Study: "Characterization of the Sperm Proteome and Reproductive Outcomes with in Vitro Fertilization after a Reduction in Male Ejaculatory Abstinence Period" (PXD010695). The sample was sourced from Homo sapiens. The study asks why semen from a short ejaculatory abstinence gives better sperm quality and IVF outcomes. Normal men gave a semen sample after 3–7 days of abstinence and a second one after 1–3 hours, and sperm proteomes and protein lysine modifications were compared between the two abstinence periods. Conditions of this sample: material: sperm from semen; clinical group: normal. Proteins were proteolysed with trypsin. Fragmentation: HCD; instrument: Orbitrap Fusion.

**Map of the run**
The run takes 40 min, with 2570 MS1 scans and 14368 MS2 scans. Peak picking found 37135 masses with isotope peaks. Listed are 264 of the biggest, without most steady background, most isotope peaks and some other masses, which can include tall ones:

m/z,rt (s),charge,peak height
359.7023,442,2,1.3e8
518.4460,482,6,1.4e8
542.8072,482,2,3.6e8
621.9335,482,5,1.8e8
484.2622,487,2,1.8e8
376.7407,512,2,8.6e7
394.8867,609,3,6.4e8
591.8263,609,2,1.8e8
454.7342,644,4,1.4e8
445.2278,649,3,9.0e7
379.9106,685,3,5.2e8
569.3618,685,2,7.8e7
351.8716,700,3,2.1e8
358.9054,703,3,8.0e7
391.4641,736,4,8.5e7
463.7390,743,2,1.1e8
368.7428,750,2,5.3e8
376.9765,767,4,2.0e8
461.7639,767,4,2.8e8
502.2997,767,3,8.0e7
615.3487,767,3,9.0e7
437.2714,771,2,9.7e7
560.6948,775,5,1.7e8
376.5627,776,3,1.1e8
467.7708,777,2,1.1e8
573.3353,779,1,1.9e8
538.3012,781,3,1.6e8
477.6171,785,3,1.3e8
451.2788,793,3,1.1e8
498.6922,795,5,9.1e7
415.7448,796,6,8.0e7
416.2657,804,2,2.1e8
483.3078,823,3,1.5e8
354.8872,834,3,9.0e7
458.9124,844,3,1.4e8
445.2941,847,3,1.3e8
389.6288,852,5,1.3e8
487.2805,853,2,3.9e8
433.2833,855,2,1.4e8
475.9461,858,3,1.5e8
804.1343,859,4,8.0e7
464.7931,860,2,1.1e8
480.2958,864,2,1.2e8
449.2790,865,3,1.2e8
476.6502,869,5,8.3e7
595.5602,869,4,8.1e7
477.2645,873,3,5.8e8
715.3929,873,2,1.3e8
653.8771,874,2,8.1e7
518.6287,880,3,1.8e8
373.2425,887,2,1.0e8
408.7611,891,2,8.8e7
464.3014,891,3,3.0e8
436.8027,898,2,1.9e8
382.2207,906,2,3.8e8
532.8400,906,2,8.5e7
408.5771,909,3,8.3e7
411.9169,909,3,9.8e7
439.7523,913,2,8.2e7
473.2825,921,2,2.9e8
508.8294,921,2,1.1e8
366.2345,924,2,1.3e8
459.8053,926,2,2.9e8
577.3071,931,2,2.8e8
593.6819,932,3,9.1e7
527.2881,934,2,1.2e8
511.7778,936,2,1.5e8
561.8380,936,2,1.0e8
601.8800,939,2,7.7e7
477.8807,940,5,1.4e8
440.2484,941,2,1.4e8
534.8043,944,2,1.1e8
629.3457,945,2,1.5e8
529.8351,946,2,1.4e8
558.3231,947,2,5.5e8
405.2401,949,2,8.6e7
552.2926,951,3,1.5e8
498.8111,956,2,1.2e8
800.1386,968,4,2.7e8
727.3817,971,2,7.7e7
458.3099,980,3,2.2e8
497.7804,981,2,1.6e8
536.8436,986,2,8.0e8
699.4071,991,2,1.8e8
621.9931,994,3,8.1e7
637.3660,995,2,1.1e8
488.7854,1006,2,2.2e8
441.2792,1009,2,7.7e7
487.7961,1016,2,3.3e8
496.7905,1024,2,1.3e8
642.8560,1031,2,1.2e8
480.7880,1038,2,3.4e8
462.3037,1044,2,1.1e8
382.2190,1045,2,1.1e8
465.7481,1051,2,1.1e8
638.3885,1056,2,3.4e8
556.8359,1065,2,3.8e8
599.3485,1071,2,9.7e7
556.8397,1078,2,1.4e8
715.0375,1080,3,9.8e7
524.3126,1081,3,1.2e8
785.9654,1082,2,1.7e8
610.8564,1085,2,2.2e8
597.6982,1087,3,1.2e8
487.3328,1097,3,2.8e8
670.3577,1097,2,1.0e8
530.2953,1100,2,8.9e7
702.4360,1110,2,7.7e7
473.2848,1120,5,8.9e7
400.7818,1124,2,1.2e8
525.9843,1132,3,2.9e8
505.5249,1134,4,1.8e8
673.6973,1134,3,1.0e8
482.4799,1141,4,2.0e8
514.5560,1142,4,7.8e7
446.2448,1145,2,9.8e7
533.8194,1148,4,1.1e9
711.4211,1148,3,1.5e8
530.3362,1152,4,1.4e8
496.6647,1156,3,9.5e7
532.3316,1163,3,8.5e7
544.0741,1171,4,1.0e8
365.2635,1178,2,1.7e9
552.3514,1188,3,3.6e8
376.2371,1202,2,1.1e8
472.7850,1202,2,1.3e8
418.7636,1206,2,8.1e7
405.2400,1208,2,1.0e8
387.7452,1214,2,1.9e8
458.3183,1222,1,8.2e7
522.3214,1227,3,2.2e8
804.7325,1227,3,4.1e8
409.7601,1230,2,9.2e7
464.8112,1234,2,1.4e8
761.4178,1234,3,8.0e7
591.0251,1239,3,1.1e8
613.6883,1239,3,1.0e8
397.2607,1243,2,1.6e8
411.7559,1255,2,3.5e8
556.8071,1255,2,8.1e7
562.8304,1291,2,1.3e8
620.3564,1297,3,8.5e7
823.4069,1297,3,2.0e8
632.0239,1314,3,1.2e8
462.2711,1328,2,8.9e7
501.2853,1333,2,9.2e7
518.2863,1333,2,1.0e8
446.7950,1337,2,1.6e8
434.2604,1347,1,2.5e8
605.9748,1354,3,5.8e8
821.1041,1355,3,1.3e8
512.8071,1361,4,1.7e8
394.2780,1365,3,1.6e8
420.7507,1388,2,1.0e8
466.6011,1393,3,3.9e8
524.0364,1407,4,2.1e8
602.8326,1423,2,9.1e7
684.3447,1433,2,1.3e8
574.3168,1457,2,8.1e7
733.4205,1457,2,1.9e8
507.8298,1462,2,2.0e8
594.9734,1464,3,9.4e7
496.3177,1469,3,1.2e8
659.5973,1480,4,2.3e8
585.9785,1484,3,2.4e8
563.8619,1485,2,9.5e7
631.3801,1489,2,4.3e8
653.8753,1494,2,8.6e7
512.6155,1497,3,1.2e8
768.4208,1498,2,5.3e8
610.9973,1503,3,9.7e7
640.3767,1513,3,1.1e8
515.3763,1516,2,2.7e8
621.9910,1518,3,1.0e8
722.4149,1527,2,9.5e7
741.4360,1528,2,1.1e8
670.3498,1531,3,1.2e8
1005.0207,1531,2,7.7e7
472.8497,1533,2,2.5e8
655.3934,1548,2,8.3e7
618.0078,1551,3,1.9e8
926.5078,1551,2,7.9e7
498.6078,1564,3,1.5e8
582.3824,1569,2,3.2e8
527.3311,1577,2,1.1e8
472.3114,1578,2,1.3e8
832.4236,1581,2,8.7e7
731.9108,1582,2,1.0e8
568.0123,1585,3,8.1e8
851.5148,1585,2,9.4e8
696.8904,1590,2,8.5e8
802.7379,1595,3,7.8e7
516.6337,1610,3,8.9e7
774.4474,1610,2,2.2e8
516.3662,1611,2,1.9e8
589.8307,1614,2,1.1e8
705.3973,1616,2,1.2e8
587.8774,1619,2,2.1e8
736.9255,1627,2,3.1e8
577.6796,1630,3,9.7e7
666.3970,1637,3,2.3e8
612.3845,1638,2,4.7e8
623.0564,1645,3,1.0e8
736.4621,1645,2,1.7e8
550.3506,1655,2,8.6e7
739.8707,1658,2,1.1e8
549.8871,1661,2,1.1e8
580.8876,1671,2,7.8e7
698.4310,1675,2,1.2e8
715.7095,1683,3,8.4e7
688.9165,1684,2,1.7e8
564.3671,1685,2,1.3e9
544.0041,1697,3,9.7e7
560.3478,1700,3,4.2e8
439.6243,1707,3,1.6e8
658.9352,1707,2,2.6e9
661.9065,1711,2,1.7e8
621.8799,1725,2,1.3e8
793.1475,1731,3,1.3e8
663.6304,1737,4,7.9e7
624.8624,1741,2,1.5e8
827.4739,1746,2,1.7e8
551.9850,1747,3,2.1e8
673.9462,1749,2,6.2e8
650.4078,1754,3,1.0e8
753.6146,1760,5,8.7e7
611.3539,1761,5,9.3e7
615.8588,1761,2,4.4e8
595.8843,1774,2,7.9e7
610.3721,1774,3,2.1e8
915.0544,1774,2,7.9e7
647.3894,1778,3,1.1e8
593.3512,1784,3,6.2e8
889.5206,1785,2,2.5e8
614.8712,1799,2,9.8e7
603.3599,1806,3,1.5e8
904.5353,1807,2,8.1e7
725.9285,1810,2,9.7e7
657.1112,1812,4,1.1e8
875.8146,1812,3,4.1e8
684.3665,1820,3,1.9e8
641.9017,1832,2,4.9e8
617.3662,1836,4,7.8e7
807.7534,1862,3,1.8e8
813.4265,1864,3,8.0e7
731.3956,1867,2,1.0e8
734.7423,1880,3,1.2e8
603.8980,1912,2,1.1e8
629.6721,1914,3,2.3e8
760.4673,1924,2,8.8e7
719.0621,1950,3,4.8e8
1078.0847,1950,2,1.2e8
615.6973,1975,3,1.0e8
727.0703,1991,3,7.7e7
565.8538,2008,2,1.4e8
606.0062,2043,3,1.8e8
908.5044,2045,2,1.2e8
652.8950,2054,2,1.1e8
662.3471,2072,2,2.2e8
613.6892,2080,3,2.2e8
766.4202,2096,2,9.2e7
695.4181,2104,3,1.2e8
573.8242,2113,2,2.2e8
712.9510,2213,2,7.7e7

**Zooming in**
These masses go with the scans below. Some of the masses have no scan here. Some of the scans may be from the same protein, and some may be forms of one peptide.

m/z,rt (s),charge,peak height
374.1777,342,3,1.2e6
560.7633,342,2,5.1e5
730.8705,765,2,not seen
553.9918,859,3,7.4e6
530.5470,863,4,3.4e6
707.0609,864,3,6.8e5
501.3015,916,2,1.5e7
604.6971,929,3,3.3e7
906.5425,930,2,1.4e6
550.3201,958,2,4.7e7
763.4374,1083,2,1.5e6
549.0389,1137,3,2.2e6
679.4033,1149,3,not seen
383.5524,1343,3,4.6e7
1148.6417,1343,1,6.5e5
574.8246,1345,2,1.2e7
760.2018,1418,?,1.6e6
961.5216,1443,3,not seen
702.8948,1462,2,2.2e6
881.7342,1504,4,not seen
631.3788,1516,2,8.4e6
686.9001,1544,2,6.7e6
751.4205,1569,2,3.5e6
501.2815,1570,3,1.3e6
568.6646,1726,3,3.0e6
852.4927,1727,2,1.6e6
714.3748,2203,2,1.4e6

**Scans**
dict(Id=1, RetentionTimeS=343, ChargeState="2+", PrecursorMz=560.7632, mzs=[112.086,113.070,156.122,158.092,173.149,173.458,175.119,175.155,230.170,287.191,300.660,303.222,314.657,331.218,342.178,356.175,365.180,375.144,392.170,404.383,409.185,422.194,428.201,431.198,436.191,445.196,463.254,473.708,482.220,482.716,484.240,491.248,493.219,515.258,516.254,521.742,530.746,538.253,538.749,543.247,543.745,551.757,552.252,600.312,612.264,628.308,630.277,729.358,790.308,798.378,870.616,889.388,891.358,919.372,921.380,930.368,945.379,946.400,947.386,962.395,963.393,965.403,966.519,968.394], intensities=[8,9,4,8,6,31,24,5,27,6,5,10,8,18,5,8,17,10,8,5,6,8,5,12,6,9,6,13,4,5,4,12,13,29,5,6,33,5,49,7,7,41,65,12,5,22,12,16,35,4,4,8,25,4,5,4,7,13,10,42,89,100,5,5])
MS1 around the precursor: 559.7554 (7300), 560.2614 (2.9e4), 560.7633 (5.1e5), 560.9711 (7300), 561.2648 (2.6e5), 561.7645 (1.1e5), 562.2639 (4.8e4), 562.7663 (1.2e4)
Possible peptides:
1. [+229.1629]-TC[+57.0215]HTC[+57.0215]GR, 99%
Annotated peaks: y1+ at 175.119, y3+ at 392.170, y4+ at 493.219, y5+ at 630.277, y6+ at 790.308, b1+ at 331.218, b2+ at 491.248, b3+ at 628.308, b4+ at 729.358, b4++ at 365.180, b5+ at 889.388, b5++ at 445.196, b6+ at 946.400, b6++ at 473.708, y1-NH3+ at 158.092, y3-NH3+ at 375.144, y5-H2O+ at 612.264, b4-H2O++ at 356.175, b5-H2O++ at 436.191, a1+ at 303.222, a2+ at 463.254, a3+ at 600.312, precursor-H2O++ at 551.757, precursor-NH3++ at 552.252, imm. R-NH3 at 112.086, intact tag at 230.170

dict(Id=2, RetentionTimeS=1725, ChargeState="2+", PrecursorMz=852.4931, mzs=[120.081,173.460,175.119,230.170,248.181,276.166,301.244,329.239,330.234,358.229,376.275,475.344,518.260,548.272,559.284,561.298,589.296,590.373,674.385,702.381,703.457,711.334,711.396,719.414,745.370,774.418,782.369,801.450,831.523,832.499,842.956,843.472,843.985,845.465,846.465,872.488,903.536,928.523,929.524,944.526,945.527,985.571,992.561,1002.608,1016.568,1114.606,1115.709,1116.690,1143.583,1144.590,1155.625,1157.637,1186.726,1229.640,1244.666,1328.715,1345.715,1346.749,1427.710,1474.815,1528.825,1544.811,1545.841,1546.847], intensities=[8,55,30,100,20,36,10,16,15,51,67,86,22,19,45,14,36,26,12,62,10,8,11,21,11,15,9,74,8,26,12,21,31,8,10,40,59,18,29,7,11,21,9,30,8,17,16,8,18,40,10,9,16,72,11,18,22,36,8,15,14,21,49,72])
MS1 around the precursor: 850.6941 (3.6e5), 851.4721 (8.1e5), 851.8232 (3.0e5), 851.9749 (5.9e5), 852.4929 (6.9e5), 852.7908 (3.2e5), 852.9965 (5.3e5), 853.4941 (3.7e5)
Possible peptides:
1. [+229.1629]-QC[+57.0215]ALVALEDVK[+229.1629], 99%
Annotated peaks: y1+ at 376.275, y2+ at 475.344, y3+ at 590.373, y4+ at 719.414, y5+ at 832.499, y6+ at 903.536, y7+ at 1002.608, y9+ at 1186.726, y10+ at 1346.749, b1+ at 358.229, b2+ at 518.260, b3+ at 589.296, b4+ at 702.381, b5+ at 801.450, b6+ at 872.488, b7+ at 985.571, b8+ at 1114.606, b9+ at 1229.640, b10+ at 1328.715, a1+ at 330.234, a3+ at 561.298, a4+ at 674.385, precursor-NH3++ at 843.985, intact tag at 230.170

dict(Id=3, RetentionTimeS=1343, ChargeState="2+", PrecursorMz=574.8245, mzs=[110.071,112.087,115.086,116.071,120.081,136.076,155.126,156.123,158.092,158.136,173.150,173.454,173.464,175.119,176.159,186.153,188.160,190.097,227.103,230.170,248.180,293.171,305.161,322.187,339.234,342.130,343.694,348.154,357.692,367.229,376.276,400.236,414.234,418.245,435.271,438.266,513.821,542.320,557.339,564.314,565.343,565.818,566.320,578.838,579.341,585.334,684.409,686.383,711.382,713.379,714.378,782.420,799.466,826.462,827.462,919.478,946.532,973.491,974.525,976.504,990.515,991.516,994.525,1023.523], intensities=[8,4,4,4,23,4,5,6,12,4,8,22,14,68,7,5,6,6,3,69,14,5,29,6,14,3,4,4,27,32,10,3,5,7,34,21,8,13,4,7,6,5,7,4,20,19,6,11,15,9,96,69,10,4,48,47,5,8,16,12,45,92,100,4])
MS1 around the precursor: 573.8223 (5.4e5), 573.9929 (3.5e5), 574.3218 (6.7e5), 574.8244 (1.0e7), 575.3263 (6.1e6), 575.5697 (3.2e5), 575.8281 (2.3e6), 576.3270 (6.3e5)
Possible peptides:
1. [+229.1629]-HAFEIFR, 99%
Annotated peaks: y1+ at 175.119, y2+ at 322.187, y3+ at 435.271, y4+ at 564.314, y5+ at 711.382, y6+ at 782.420, b1+ at 367.229, b2+ at 438.266, b3+ at 585.334, b4+ at 714.378, b4++ at 357.692, b5+ at 827.462, b5++ at 414.234, b6+ at 974.525, y1-NH3+ at 158.092, y2-NH3+ at 305.161, y3-NH3+ at 418.245, a1+ at 339.234, a3+ at 557.339, a4+ at 686.383, a5+ at 799.466, a6+ at 946.532, precursor-H2O++ at 565.818, internal-AFE at 348.154, imm. H at 110.071, imm. R-NH3 at 112.087, imm. F at 120.081, intact tag at 230.170

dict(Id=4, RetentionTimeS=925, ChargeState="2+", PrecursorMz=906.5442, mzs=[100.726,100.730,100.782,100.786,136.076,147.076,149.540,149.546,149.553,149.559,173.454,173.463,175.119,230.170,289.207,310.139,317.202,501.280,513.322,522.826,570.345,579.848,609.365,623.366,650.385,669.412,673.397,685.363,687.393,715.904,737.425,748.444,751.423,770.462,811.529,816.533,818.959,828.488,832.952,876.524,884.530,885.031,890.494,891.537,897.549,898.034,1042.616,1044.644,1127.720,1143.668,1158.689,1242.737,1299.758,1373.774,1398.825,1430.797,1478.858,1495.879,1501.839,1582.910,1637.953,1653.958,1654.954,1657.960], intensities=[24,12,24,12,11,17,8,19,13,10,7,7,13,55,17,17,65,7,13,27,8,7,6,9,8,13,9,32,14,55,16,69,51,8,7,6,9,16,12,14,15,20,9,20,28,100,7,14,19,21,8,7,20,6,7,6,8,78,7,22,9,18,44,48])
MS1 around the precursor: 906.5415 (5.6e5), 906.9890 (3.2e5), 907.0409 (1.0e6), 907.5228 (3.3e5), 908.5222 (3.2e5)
Possible peptides:
1. [+229.1629]-SPVGVTK[+229.1629]PSPQTR, 99%
Annotated peaks: y1+ at 175.119, y4+ at 501.280, y6+ at 685.363, y7+ at 1042.616, y8+ at 1143.668, y9+ at 1242.737, y10+ at 1299.758, y10++ at 650.385, y11+ at 1398.825, y12+ at 1495.879, y12++ at 748.444, b1+ at 317.202, b3+ at 513.322, b4+ at 570.345, b5+ at 669.412, b6+ at 770.462, b7+ at 1127.720, b12+ at 1637.953, y12-NH3+ at 1478.858, a1+ at 289.207, precursor-NH3++ at 898.034, internal-PVGVTK[+229.1629] at 811.529, intact tag at 230.170

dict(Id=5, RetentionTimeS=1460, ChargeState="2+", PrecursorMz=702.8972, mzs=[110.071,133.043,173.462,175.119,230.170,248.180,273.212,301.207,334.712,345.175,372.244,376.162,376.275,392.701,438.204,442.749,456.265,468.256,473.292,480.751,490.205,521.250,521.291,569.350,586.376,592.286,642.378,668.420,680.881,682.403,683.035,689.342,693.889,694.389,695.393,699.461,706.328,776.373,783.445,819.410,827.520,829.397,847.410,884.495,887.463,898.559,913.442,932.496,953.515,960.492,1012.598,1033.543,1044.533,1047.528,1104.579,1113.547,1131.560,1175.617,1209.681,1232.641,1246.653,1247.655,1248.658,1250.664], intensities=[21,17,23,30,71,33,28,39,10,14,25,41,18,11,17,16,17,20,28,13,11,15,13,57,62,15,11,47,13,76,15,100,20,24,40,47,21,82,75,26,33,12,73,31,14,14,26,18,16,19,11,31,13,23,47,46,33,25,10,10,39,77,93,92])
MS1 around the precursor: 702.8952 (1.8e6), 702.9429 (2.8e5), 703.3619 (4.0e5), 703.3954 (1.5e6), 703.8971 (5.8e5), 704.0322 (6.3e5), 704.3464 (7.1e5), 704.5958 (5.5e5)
Possible peptides:
1. [+229.1629]-AATLIQANW[+31.9898]R, 90%
Annotated peaks: y1+ at 175.119, y5+ at 706.328, y6+ at 819.410, y7+ at 932.496, y8+ at 1033.543, y9+ at 1104.579, b1+ at 301.207, b2+ at 372.244, b3+ at 473.292, b4+ at 586.376, b5+ at 699.461, b6+ at 827.520, b7+ at 898.559, b8+ at 1012.598, y2-NH3+ at 376.162, y3-NH3+ at 490.205, a1+ at 273.212, precursor-H2O++ at 693.889, intact tag at 230.170, precursor-H2O++ M+1 at 694.389

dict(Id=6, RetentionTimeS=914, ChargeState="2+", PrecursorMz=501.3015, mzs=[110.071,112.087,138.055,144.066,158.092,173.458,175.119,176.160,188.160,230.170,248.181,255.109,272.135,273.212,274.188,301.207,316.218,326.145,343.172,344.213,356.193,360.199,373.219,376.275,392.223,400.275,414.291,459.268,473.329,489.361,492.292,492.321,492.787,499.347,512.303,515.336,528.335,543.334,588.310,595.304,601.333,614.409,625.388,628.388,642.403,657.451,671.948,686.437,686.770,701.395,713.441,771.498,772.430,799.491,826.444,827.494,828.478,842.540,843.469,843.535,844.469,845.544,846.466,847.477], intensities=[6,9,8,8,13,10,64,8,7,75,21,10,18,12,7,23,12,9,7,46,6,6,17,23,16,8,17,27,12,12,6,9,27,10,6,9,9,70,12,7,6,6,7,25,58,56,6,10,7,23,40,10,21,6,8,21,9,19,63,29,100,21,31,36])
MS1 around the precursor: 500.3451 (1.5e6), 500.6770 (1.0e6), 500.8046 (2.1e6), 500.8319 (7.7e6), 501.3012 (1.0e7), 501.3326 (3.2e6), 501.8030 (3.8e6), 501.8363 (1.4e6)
Possible peptides:
1. [+229.1629]-ALEVANR, 99%
Annotated peaks: y1+ at 175.119, y3+ at 360.199, y4+ at 459.268, y5+ at 588.310, y6+ at 701.395, b1+ at 301.207, b2+ at 414.291, b3+ at 543.334, b4+ at 642.403, b5+ at 713.441, y1-NH3+ at 158.092, y2-NH3+ at 272.135, y3-NH3+ at 343.172, a1+ at 273.212, a3+ at 515.336, a4+ at 614.409, precursor-H2O++ at 492.292, precursor-NH3++ at 492.787, imm. R-NH3 at 112.087, intact tag at 230.170

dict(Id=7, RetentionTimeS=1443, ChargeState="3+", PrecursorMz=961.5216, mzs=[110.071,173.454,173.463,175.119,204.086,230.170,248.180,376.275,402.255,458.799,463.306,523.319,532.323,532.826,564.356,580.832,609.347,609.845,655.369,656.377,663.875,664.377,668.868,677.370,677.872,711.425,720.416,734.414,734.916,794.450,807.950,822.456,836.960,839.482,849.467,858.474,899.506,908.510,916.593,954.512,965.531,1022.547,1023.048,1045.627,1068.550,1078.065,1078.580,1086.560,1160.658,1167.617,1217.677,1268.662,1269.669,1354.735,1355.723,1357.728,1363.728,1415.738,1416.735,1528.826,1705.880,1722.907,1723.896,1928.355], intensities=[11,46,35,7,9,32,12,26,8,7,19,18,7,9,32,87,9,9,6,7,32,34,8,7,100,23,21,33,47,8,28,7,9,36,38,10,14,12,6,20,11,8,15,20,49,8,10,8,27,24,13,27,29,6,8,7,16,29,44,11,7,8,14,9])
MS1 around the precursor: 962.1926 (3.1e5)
Possible peptides:
1. [+229.1629]-SK[+229.1629]EIEN[+0.9840]GHIFTVNDQFTSK[+229.1629], 95%
Annotated peaks: y1+ at 376.275, y2+ at 463.306, y3+ at 564.356, y4+ at 711.425, y5+ at 839.482, y6+ at 954.512, y7+ at 1068.550, y8+ at 1167.617, y9+ at 1268.662, y10+ at 1415.738, y11+ at 1528.826, y13+ at 1722.907, b3++ at 402.255, b4+ at 916.593, b4++ at 458.799, b5+ at 1045.627, b5++ at 523.319, b6+ at 1160.658, b6++ at 580.832, b7+ at 1217.677, b7++ at 609.347, b8+ at 1354.735, b8++ at 677.872, b9++ at 734.414, b10++ at 807.950, b11++ at 858.474, b14++ at 1022.547, b15++ at 1086.560, y5-NH3+ at 822.456, y13-NH3+ at 1705.880, b8-H2O++ at 668.868, b11-H2O++ at 849.467, b12-NH3++ at 899.506, b15-NH3++ at 1078.065, imm. H at 110.071, intact tag at 230.170, b7++ M+1 at 609.845, b9++ M+1 at 734.916, b14++ M+1 at 1023.048, y9+ M+1 at 1269.669, y10+ M+1 at 1416.735, y13+ M+1 at 1723.896

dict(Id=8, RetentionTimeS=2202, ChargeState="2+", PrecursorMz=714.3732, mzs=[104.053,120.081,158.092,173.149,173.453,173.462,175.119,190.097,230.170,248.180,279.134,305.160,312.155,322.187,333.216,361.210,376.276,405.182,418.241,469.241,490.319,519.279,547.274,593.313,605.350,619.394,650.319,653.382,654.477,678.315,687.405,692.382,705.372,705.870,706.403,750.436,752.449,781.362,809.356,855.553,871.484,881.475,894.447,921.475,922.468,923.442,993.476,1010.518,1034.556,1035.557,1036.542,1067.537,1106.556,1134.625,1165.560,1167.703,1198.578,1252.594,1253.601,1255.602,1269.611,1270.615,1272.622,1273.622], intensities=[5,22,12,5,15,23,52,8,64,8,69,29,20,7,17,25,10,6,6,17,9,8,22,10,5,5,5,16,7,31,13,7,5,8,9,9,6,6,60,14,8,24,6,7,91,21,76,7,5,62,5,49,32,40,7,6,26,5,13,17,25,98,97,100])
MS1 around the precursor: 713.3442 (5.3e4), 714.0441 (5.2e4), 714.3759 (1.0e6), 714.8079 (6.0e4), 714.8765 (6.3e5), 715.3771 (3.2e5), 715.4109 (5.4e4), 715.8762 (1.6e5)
Possible peptides:
1. [+229.1629]-MGEMMLALFR, 99%
Annotated peaks: y1+ at 175.119, y2+ at 322.187, y5+ at 619.394, y6+ at 750.436, y7+ at 881.475, y8+ at 1010.518, y9+ at 1067.537, b1+ at 361.210, b3+ at 547.274, b4+ at 678.315, b5+ at 809.356, b7+ at 993.476, b8+ at 1106.556, y1-NH3+ at 158.092, y2-NH3+ at 305.160, y3-NH3+ at 418.241, a1+ at 333.216, a3+ at 519.279, a4+ at 650.319, a5+ at 781.362, precursor-H2O++ at 705.372, imm. M at 104.053, imm. F at 120.081, intact tag at 230.170, precursor-H2O++ M+1 at 705.870

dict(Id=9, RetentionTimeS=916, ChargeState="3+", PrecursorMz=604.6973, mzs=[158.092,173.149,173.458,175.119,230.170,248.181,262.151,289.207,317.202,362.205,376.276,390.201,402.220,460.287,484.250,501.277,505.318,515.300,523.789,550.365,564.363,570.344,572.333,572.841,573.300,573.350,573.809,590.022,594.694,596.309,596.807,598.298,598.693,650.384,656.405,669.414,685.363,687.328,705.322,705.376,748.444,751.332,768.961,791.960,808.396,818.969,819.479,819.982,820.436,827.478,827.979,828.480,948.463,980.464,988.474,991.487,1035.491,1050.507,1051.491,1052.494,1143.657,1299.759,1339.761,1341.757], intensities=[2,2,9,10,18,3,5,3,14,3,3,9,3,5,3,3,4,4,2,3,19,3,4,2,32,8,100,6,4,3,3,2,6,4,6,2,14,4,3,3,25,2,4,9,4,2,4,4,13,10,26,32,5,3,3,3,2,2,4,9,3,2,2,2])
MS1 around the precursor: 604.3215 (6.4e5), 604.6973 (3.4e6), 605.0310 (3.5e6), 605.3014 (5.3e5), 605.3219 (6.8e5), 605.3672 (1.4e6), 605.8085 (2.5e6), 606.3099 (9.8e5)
Same neutral mass as scan 4, in a different charge state and at about the same time. The peaks in common include that scan's b4+, b5+, y1+, y4+, y6+, y10+, y10++ and y12++.
Possible peptides:
1. [+229.1629]-SPVGVTK[+229.1629]PSPQTR, 99%
Annotated peaks: y1+ at 175.119, y4+ at 501.277, y6+ at 685.363, y8++ at 572.333, y10+ at 1299.759, y10++ at 650.384, y12++ at 748.444, b1+ at 317.202, b4+ at 570.344, b5+ at 669.414, b7++ at 564.363, b9++ at 656.405, b11++ at 768.961, b12++ at 819.479, y1-NH3+ at 158.092, y4-NH3+ at 484.250, a1+ at 289.207, precursor-H2O+++ at 598.693, intact tag at 230.170, b12++ M+1 at 819.982

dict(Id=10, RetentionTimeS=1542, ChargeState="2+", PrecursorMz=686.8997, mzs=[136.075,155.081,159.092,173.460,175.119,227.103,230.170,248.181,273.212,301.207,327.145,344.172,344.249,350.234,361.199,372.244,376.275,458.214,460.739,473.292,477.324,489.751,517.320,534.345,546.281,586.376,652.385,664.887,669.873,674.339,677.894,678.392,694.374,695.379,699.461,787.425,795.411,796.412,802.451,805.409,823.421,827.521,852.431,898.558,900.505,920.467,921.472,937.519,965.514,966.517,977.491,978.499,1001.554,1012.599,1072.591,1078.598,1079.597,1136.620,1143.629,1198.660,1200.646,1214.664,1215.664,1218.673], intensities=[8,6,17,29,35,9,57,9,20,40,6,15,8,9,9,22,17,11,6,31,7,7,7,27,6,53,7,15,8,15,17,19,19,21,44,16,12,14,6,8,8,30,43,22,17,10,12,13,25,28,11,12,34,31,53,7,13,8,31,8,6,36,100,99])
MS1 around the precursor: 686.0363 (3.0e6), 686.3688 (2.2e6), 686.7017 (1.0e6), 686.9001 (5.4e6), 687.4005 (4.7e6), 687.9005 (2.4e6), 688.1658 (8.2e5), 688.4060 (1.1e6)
Against scan 5, the neutral mass is about 31.99 Da lighter. Shared peaks include scan 5's b2+, b3+, b4+, b5+, b6+, b7+, b8+ and y1+. Shifted by that mass: scan 5's y5+ to 674.339, y6+ to 787.425, y7+ to 900.505, y8+ to 1001.554, y9+ to 1072.591.
Possible peptides:
1. [+229.1629]-AATLIQANWR, 99%
Annotated peaks: y1+ at 175.119, y2+ at 361.199, y4+ at 546.281, y5+ at 674.339, y6+ at 787.425, y7+ at 900.505, y8+ at 1001.554, y9+ at 1072.591, b1+ at 301.207, b2+ at 372.244, b3+ at 473.292, b4+ at 586.376, b5+ at 699.461, b6+ at 827.521, b7+ at 898.558, b8+ at 1012.599, y2-NH3+ at 344.172, y3-NH3+ at 458.214, a1+ at 273.212, a2+ at 344.249, precursor-H2O++ at 677.894, precursor-NH3++ at 678.392, imm. W at 159.092, intact tag at 230.170

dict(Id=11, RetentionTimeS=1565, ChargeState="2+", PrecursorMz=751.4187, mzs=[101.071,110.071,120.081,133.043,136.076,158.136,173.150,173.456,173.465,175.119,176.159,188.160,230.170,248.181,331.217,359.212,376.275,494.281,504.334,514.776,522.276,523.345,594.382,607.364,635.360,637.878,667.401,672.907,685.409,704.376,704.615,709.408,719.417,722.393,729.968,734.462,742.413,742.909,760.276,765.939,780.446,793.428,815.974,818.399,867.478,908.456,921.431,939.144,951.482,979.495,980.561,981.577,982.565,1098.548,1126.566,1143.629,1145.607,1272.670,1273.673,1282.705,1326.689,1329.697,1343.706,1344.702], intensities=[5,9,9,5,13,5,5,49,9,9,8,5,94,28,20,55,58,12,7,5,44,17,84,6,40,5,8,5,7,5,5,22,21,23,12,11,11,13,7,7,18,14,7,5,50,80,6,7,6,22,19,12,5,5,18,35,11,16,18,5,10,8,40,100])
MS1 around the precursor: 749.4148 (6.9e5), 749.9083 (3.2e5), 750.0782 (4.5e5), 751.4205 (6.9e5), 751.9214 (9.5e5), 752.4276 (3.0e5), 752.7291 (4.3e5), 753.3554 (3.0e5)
Possible peptides:
1. [+229.1629]-EYLSADAFK[+229.1629], 99%
Annotated peaks: y1+ at 376.275, y2+ at 523.345, y3+ at 594.382, y4+ at 709.408, y5+ at 780.446, y6+ at 867.478, y7+ at 980.561, y8+ at 1143.629, b1+ at 359.212, b2+ at 522.276, b3+ at 635.360, b4+ at 722.393, b5+ at 793.428, b6+ at 908.456, b7+ at 979.495, b8+ at 1126.566, b4-H2O+ at 704.376, a1+ at 331.217, a2+ at 494.281, a3+ at 607.364, precursor-H2O++ at 742.413, precursor-NH3++ at 742.909, imm. F at 120.081, imm. Y at 136.076, intact tag at 230.170

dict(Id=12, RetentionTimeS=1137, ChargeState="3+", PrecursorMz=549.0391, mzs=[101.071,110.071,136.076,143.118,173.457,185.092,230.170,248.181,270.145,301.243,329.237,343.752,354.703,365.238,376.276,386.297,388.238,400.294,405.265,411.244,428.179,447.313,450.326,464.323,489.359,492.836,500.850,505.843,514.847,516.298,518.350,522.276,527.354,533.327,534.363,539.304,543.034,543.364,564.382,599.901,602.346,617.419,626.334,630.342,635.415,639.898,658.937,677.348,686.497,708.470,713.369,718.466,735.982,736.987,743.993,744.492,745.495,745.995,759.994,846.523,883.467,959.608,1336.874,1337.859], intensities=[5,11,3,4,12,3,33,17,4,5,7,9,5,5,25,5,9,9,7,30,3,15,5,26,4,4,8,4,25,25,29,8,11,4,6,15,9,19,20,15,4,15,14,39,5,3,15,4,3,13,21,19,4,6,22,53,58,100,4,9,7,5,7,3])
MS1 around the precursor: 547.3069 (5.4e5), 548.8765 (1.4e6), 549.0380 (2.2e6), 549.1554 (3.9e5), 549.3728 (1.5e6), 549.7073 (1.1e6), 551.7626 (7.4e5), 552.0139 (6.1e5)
Possible peptides:
1. [+229.1629]-VK[+229.1629]IQTVAAK[+229.1629], 99%
Annotated peaks: y1+ at 376.276, y2+ at 447.313, y3+ at 518.350, y4+ at 617.419, y5+ at 718.466, y6+ at 846.523, y7+ at 959.608, y8++ at 658.937, b1+ at 329.237, b2+ at 686.497, b2++ at 343.752, b3++ at 400.294, b4++ at 464.323, b5++ at 514.847, b6++ at 564.382, b7++ at 599.901, b8++ at 635.415, b5-H2O++ at 505.843, a1+ at 301.243, precursor-H2O+++ at 543.034, precursor-NH3+++ at 543.364, imm. Q at 101.071, intact tag at 230.170

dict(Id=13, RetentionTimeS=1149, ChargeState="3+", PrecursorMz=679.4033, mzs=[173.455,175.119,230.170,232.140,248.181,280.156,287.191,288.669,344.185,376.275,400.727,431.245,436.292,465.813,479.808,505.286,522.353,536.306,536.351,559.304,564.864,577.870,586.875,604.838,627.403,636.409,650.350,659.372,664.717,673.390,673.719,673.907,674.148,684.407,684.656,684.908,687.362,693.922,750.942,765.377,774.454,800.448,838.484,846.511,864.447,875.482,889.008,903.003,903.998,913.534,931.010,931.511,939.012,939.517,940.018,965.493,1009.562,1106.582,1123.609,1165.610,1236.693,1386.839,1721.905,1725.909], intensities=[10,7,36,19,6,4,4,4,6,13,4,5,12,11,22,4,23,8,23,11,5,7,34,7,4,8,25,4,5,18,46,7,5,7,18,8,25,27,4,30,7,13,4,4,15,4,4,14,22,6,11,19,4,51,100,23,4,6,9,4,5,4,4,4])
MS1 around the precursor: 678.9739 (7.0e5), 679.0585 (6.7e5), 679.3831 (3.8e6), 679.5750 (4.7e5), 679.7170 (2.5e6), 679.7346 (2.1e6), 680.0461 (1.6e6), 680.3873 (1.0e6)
Possible peptides:
1. [+229.1629]-GK[+229.1629]INSITVDNC[+57.0215]K[+229.1629], 90%
Annotated peaks: y1+ at 376.275, y2+ at 536.306, y3+ at 650.350, y4+ at 765.377, y5+ at 864.447, y6+ at 965.493, y8+ at 1165.610, b1+ at 287.191, b4++ at 436.292, b5++ at 479.808, b6++ at 536.351, b7++ at 586.875, b8++ at 636.409, b9+ at 1386.839, b9++ at 693.922, b10++ at 750.942, b7-H2O++ at 577.870, b8-H2O++ at 627.403, precursor-H2O+++ at 673.390, precursor-NH3+++ at 673.719, intact tag at 230.170

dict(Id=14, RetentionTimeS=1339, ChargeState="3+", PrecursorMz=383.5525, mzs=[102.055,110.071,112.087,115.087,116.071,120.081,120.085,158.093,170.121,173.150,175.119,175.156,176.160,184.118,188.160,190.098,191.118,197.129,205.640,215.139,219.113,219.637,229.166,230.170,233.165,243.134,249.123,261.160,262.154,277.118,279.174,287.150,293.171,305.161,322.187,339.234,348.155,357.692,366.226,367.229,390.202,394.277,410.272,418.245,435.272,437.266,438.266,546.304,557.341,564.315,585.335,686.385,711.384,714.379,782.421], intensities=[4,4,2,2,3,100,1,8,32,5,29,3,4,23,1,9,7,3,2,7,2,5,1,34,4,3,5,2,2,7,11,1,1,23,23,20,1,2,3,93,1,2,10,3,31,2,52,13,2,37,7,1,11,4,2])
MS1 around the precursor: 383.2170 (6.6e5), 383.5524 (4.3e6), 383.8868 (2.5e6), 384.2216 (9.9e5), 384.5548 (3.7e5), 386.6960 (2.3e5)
The same neutral mass as scan 3, at another charge and at about the same time. Recurring here: that scan's b4+, b4++, y1+, y2+, y3+, y4+, y5+ and y6+.
Possible peptides:
1. [+229.1629]-HAFEIFR, 99%
Annotated peaks: y1+ at 175.119, y2+ at 322.187, y3+ at 435.272, y4+ at 564.315, y5+ at 711.384, y6+ at 782.421, b1+ at 367.229, b1++ at 184.118, b2+ at 438.266, b2++ at 219.637, b3+ at 585.335, b3++ at 293.171, b4+ at 714.379, b4++ at 357.692, y1-NH3+ at 158.093, y2-NH3+ at 305.161, y3-NH3+ at 418.245, y4-H2O+ at 546.304, a1+ at 339.234, a2+ at 410.272, a3+ at 557.341, a4+ at 686.385, internal-AF-CO at 191.118, internal-EI-CO at 215.139, internal-AF at 219.113, internal-IF-CO at 233.165, internal-EI at 243.134, internal-FE-CO at 249.123, internal-IF at 261.160, internal-FE at 277.118, internal-AFE at 348.155, internal-FEI at 390.202, imm. E at 102.055, imm. H at 110.071, imm. R-NH3 at 112.087, imm. F at 120.081, intact tag at 230.170

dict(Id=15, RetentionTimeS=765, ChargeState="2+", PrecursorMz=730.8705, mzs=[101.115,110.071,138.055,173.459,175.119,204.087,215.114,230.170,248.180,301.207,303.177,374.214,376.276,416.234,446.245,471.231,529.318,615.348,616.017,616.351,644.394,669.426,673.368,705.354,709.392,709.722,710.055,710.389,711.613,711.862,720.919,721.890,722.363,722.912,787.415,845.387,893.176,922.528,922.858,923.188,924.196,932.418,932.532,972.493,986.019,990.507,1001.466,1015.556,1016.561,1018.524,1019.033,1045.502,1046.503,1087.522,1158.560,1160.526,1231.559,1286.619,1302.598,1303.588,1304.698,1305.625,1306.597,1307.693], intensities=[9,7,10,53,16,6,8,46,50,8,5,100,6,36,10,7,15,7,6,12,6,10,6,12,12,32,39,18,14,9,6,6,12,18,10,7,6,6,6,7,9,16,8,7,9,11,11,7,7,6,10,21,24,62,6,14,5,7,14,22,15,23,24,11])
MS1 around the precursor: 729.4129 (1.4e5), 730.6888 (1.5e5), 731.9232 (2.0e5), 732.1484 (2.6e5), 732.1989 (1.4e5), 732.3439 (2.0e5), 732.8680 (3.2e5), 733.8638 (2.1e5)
Possible peptides:
1. [+229.1629]-ADLSGNQGN[+0.9840]AAGR, 99%
Annotated peaks: y1+ at 175.119, y3+ at 303.177, y4+ at 374.214, y9+ at 845.387, y10+ at 932.418, y11+ at 1045.502, y12+ at 1160.526, b1+ at 301.207, b2+ at 416.234, b3+ at 529.318, b4+ at 616.351, b5+ at 673.368, b6+ at 787.415, b8+ at 972.493, b9+ at 1087.522, b10+ at 1158.560, b12+ at 1286.619, y2-NH3+ at 215.114, intact tag at 230.170, y11+ M+1 at 1046.503

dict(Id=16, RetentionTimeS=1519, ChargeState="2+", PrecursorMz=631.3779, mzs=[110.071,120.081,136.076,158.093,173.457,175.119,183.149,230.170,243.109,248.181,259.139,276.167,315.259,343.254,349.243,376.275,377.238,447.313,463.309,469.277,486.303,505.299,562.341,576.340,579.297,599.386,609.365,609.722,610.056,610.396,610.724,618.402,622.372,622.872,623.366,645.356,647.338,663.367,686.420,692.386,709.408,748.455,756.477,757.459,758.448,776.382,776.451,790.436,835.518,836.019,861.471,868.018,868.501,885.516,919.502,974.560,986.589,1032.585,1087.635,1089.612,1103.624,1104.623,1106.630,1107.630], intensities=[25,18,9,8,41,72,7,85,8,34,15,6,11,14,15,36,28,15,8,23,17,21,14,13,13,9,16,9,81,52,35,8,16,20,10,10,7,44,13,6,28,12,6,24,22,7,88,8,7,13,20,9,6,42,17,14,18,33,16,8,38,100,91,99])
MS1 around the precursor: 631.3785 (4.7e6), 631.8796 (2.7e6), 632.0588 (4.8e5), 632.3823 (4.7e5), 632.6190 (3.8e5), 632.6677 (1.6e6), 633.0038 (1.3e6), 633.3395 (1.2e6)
Possible peptides:
1. [+229.1629]-FQASLPLTR, 99%
Annotated peaks: y1+ at 175.119, y2+ at 276.167, y4+ at 486.303, y5+ at 599.386, y6+ at 686.420, y7+ at 757.459, y8+ at 885.516, b1+ at 377.238, b2+ at 505.299, b3+ at 576.340, b4+ at 663.367, b5+ at 776.451, b7+ at 986.589, b8+ at 1087.635, y1-NH3+ at 158.093, y2-NH3+ at 259.139, y4-NH3+ at 469.277, b4-H2O+ at 645.356, b5-H2O+ at 758.448, a1+ at 349.243, a5+ at 748.455, precursor-H2O++ at 622.372, imm. F at 120.081, intact tag at 230.170, precursor-H2O++ M+1 at 622.872
Looks chimeric with: [+229.1629]-LTQSMAIIR [z=2] - b5+ at 790.436, b6+ at 861.471, y8+ at 919.502, b7+ at 974.560

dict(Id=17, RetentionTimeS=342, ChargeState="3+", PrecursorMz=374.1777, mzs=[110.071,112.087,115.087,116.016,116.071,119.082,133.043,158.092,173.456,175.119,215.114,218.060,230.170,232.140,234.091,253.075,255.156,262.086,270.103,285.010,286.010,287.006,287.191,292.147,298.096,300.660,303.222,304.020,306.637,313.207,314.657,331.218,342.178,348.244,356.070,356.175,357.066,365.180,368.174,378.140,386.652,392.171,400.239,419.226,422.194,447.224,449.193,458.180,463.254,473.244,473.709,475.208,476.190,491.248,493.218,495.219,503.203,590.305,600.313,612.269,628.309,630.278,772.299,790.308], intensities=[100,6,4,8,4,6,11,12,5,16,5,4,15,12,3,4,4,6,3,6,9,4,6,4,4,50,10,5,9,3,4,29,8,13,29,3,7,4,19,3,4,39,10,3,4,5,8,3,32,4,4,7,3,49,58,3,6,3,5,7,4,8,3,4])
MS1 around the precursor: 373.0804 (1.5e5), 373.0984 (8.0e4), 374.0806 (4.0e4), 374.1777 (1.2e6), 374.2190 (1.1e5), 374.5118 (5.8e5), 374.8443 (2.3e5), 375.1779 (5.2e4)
Same neutral mass as scan 1, in a different charge state and at about the same time. The peaks in common include scan 1's b3+, b4++, b6++, y1+, y3+, y4+, y5+ and y6+.
Possible peptides:
1. [+229.1629]-TC[+57.0215]HTC[+57.0215]GR, 99%
Annotated peaks: y1+ at 175.119, y2+ at 232.140, y3+ at 392.171, y4+ at 493.218, y5+ at 630.278, y6+ at 790.308, b1+ at 331.218, b2+ at 491.248, b3+ at 628.309, b3++ at 314.657, b4++ at 365.180, b6++ at 473.709, y1-NH3+ at 158.092, y2-NH3+ at 215.114, y4-H2O+ at 475.208, y4-NH3+ at 476.190, y5-H2O+ at 612.269, y5-H2O++ at 306.637, y6-H2O+ at 772.299, y6-H2O++ at 386.652, b4-H2O++ at 356.175, a1+ at 303.222, a2+ at 463.254, a3+ at 600.313, precursor-H2O+++ at 368.174, internal-C[+57.0215]G at 218.060, internal-TC[+57.0215]-CO at 234.091, internal-TC[+57.0215] at 262.086, internal-C[+57.0215]H-CO at 270.103, internal-C[+57.0215]H at 298.096, imm. H at 110.071, imm. R-NH3 at 112.087, imm. C(cam) at 133.043, intact tag at 230.170

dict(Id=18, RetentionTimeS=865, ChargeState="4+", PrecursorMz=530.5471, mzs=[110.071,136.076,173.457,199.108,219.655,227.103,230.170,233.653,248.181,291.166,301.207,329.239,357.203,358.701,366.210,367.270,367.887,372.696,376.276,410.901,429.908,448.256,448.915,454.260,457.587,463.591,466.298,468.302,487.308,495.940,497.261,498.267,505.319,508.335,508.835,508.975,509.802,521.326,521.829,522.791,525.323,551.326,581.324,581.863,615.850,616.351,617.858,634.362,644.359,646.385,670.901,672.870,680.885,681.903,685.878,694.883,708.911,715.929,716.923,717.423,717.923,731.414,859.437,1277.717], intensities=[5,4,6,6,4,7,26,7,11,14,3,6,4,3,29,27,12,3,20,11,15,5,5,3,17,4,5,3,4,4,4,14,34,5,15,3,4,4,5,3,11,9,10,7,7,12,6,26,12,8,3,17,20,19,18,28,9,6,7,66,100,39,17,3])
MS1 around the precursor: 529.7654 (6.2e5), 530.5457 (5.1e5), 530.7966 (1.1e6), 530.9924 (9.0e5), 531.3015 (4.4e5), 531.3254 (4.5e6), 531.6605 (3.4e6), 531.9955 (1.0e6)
Possible peptides:
1. [+229.1629]-VHDYK[+229.1629]EGTPEEK[+229.1629], 99%
Annotated peaks: y1+ at 376.276, y2+ at 505.319, y3+ at 634.362, y4+ at 731.414, y4++ at 366.210, b1+ at 329.239, b2+ at 466.298, b2++ at 233.653, b3+ at 581.324, b3++ at 291.166, b4++ at 372.696, b5++ at 551.326, b5+++ at 367.887, b6++ at 615.850, b6+++ at 410.901, b7++ at 644.359, b7+++ at 429.908, b8++ at 694.883, b8+++ at 463.591, b9+++ at 495.940, y2-H2O+ at 487.308, y3-H2O+ at 616.351, y4-H2O++ at 357.203, b8-H2O++ at 685.878, internal-TP at 199.108, internal-PE at 227.103, internal-YK[+229.1629] at 521.326, imm. H at 110.071, imm. Y at 136.076, intact tag at 230.170

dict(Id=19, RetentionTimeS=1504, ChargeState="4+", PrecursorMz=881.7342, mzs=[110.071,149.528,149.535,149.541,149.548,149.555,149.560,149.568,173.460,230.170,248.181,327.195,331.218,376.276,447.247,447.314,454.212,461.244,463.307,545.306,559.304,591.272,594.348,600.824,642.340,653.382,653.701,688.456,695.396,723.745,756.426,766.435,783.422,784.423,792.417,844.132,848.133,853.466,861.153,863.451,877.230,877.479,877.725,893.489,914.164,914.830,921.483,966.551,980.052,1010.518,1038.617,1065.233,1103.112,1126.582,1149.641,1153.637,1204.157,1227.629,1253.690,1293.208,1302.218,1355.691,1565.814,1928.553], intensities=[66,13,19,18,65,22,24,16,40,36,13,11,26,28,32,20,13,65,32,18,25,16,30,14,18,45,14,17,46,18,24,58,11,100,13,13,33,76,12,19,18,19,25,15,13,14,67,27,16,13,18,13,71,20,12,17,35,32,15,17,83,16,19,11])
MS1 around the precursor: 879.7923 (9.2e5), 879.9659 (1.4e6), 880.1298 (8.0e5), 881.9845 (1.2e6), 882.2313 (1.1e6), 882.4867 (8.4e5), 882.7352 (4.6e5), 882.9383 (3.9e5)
Possible peptides:
1. [+229.1629]-TPPQMHPVTTPAK[+229.1629]NPLQTC[+57.0215]LSATMSK[+229.1629], 99%
Annotated peaks: y1+ at 376.276, y2+ at 463.307, y3+ at 594.348, y4+ at 695.396, y5+ at 766.435, y6+ at 853.466, y7+ at 966.551, y8+ at 1126.582, y9+ at 1227.629, y10+ at 1355.691, y12+ at 1565.814, y12++ at 783.422, y16++ at 1103.112, y17++ at 1153.637, y18++ at 1204.157, y19++ at 1253.690, y20++ at 1302.218, y21+++ at 914.164, y25+++ at 1065.233, b1+ at 331.218, b4+ at 653.382, b5+ at 784.423, b6+ at 921.483, b6++ at 461.244, b8++ at 559.304, b14++ at 980.052, b14+++ at 653.701, b16+++ at 723.745, y20-H2O++ at 1293.208, b9-H2O++ at 600.824, a5+ at 756.426, a6+ at 893.489, precursor-H2O++++ at 877.230, precursor-NH3++++ at 877.479, internal-PPQM at 454.212, internal-PPQMH at 591.272, imm. H at 110.071, intact tag at 230.170, precursor-NH3++++ M+1 at 877.725

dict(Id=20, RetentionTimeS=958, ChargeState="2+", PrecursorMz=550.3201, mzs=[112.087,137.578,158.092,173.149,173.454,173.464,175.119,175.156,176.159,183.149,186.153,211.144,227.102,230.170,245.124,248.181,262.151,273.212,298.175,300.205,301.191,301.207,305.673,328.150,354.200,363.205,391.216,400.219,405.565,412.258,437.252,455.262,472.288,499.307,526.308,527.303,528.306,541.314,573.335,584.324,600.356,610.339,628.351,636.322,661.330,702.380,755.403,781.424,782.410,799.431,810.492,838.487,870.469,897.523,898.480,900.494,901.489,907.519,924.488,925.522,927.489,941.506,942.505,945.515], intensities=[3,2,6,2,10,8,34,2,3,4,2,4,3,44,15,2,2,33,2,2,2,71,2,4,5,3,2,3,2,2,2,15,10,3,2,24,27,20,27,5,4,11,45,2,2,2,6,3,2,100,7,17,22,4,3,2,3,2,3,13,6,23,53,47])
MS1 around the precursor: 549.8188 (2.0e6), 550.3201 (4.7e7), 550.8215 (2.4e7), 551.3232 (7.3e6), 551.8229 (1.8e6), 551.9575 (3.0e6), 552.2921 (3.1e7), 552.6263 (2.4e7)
Possible peptides:
1. [+229.1629]-APETPLSR, 99%
Annotated peaks: y1+ at 175.119, y2+ at 262.151, y4+ at 472.288, y5+ at 573.335, y6+ at 702.380, y7+ at 799.431, y7++ at 400.219, b1+ at 301.207, b3+ at 527.303, b4+ at 628.351, b6+ at 838.487, b7+ at 925.522, y1-NH3+ at 158.092, y2-NH3+ at 245.124, y4-NH3+ at 455.262, y7-H2O+ at 781.424, y7-NH3+ at 782.410, y7-H2O++ at 391.216, b4-H2O+ at 610.339, a1+ at 273.212, a3+ at 499.307, a4+ at 600.356, a6+ at 810.492, a7+ at 897.523, precursor-H2O++ at 541.314, internal-PL-CO at 183.149, internal-PL at 211.144, internal-PE at 227.102, internal-PLS at 298.175, internal-PET at 328.150, imm. R-NH3 at 112.087, intact tag at 230.170

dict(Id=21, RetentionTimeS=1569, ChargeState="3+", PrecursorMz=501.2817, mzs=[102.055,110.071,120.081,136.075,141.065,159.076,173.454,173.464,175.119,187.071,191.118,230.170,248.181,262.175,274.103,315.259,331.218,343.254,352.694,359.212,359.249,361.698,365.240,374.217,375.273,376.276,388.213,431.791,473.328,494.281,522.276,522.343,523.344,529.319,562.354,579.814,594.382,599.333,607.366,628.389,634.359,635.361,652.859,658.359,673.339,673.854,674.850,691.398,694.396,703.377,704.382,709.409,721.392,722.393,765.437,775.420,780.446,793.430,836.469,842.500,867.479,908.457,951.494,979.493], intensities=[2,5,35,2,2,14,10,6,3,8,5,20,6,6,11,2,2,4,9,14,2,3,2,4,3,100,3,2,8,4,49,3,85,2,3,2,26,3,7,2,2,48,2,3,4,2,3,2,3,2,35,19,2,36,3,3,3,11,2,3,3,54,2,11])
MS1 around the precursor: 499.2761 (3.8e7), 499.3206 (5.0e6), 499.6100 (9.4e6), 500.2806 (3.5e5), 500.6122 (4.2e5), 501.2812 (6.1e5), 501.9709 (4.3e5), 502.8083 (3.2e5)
Same neutral mass as scan 11, at another charge and at about the same time. The peaks in common include that scan's b6+, b7+, y1+, y2+, y3+, y4+, y5+ and y6+.
Possible peptides:
1. [+229.1629]-EYLSADAFK[+229.1629], 99%
Annotated peaks: y1+ at 376.276, y2+ at 523.344, y2++ at 262.175, y3+ at 594.382, y4+ at 709.409, y5+ at 780.446, y6+ at 867.479, b1+ at 359.212, b2+ at 522.276, b3+ at 635.361, b4+ at 722.393, b5+ at 793.430, b6+ at 908.457, b7+ at 979.493, y1-NH3+ at 359.249, y4-H2O+ at 691.398, b4-H2O+ at 704.382, b5-H2O+ at 775.420, a1+ at 331.218, a2+ at 494.281, a3+ at 607.366, a4+ at 694.396, a5+ at 765.437, a7+ at 951.494, internal-SA-H2O at 141.065, internal-SA at 159.076, internal-AD at 187.071, internal-SAD at 274.103, imm. E at 102.055, imm. F at 120.081, imm. Y at 136.075, intact tag at 230.170

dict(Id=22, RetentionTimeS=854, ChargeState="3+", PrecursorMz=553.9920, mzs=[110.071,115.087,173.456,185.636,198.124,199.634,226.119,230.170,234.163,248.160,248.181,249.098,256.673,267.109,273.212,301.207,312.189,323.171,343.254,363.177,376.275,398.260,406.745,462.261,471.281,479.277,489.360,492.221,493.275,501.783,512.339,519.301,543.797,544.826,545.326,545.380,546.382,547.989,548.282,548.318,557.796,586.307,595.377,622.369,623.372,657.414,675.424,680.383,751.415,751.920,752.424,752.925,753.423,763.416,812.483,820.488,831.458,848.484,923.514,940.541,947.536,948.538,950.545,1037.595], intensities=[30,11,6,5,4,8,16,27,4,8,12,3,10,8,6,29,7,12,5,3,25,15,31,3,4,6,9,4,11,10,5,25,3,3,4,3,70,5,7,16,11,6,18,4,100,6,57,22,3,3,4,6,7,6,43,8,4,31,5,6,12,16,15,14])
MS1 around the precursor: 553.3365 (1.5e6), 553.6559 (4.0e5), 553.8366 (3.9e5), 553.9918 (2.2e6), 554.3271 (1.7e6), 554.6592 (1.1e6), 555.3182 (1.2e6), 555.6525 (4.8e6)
Possible peptides:
1. [+229.1629]-APPQPQHEGLK[+229.1629], 99%
Annotated peaks: y1+ at 376.275, y2+ at 489.360, y3+ at 546.382, y4+ at 675.424, y5+ at 812.483, y5++ at 406.745, y6+ at 940.541, y7+ at 1037.595, y7++ at 519.301, y10++ at 680.383, b1+ at 301.207, b2+ at 398.260, b4+ at 623.372, b6+ at 848.484, b7++ at 493.275, b8++ at 557.796, b9++ at 586.307, y4-H2O+ at 657.414, y6-NH3+ at 923.514, y6-NH3++ at 462.261, b6-NH3+ at 831.458, a1+ at 273.212, a4+ at 595.377, a6+ at 820.488, precursor-H2O+++ at 547.989, precursor-NH3+++ at 548.318, internal-PQ-CO at 198.124, internal-PQ at 226.119, internal-HE-H2O at 249.098, internal-HE at 267.109, internal-PPQ at 323.171, internal-PQH at 363.177, internal-PQHE at 492.221, internal-PPQPQ at 548.282, imm. H at 110.071, intact tag at 230.170

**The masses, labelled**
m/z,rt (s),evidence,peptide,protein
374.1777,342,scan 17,[+229.1629]-TC[+57.0215]HTC[+57.0215]GR,IQCN
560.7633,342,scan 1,[+229.1629]-TC[+57.0215]HTC[+57.0215]GR,IQCN
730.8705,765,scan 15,[+229.1629]-ADLSGNQGN[+0.9840]AAGR,IQCN
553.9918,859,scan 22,[+229.1629]-APPQPQHEGLK[+229.1629],IQCN
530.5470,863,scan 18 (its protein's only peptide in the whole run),[+229.1629]-VHDYK[+229.1629]EGTPEEK[+229.1629],RABL3 (rests on one peptide)
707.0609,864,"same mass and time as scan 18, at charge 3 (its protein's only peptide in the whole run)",[+229.1629]-VHDYK[+229.1629]EGTPEEK[+229.1629],RABL3 (rests on one peptide)
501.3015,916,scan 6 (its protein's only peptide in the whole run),[+229.1629]-ALEVANR,ASMTL (rests on one peptide)
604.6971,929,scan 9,[+229.1629]-SPVGVTK[+229.1629]PSPQTR,IQCN
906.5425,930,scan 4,[+229.1629]-SPVGVTK[+229.1629]PSPQTR,IQCN
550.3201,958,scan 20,[+229.1629]-APETPLSR,IQCN
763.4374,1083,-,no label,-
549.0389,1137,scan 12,[+229.1629]-VK[+229.1629]IQTVAAK[+229.1629],CUL3
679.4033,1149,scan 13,[+229.1629]-GK[+229.1629]INSITVDNC[+57.0215]K[+229.1629],CAP1
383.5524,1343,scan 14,[+229.1629]-HAFEIFR,CUL3
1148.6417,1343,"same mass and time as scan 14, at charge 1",[+229.1629]-HAFEIFR,CUL3
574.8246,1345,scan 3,[+229.1629]-HAFEIFR,CUL3
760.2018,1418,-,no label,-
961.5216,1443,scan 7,[+229.1629]-SK[+229.1629]EIEN[+0.9840]GHIFTVNDQFTSK[+229.1629],CUL3
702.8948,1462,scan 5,[+229.1629]-AATLIQANW[+31.9898]R,IQCN
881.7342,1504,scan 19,[+229.1629]-TPPQMHPVTTPAK[+229.1629]NPLQTC[+57.0215]LSATMSK[+229.1629],IQCN
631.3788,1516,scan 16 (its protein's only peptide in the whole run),[+229.1629]-FQASLPLTR,CFAP184 (rests on one peptide)
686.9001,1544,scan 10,[+229.1629]-AATLIQANWR,IQCN
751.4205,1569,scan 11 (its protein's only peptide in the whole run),[+229.1629]-EYLSADAFK[+229.1629],ERAP1 (rests on one peptide)
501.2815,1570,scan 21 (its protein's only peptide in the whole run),[+229.1629]-EYLSADAFK[+229.1629],ERAP1 (rests on one peptide)
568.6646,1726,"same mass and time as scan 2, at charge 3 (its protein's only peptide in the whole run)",[+229.1629]-QC[+57.0215]ALVALEDVK[+229.1629],PFKFB2 (rests on one peptide)
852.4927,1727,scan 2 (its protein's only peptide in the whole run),[+229.1629]-QC[+57.0215]ALVALEDVK[+229.1629],PFKFB2 (rests on one peptide)
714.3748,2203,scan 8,[+229.1629]-MGEMMLALFR,NPR3

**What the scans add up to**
- Scans 1, 4, 5, 9, 10, 15, 17, 19, 20 and 22: 7 peptides of IQ domain-containing protein N (IQCN, Q9H0B3). These scans cover residues 7-19, 50-60, 106-115, 293-300, 453-478, 484-496 and 1068-1074 of its 1180 residues.
- Scans 3, 7, 12 and 14: 3 peptides of Cullin-3 (CUL3, Q13618). These scans cover residues 530-536, 650-668 and 672-680 of its 768 residues.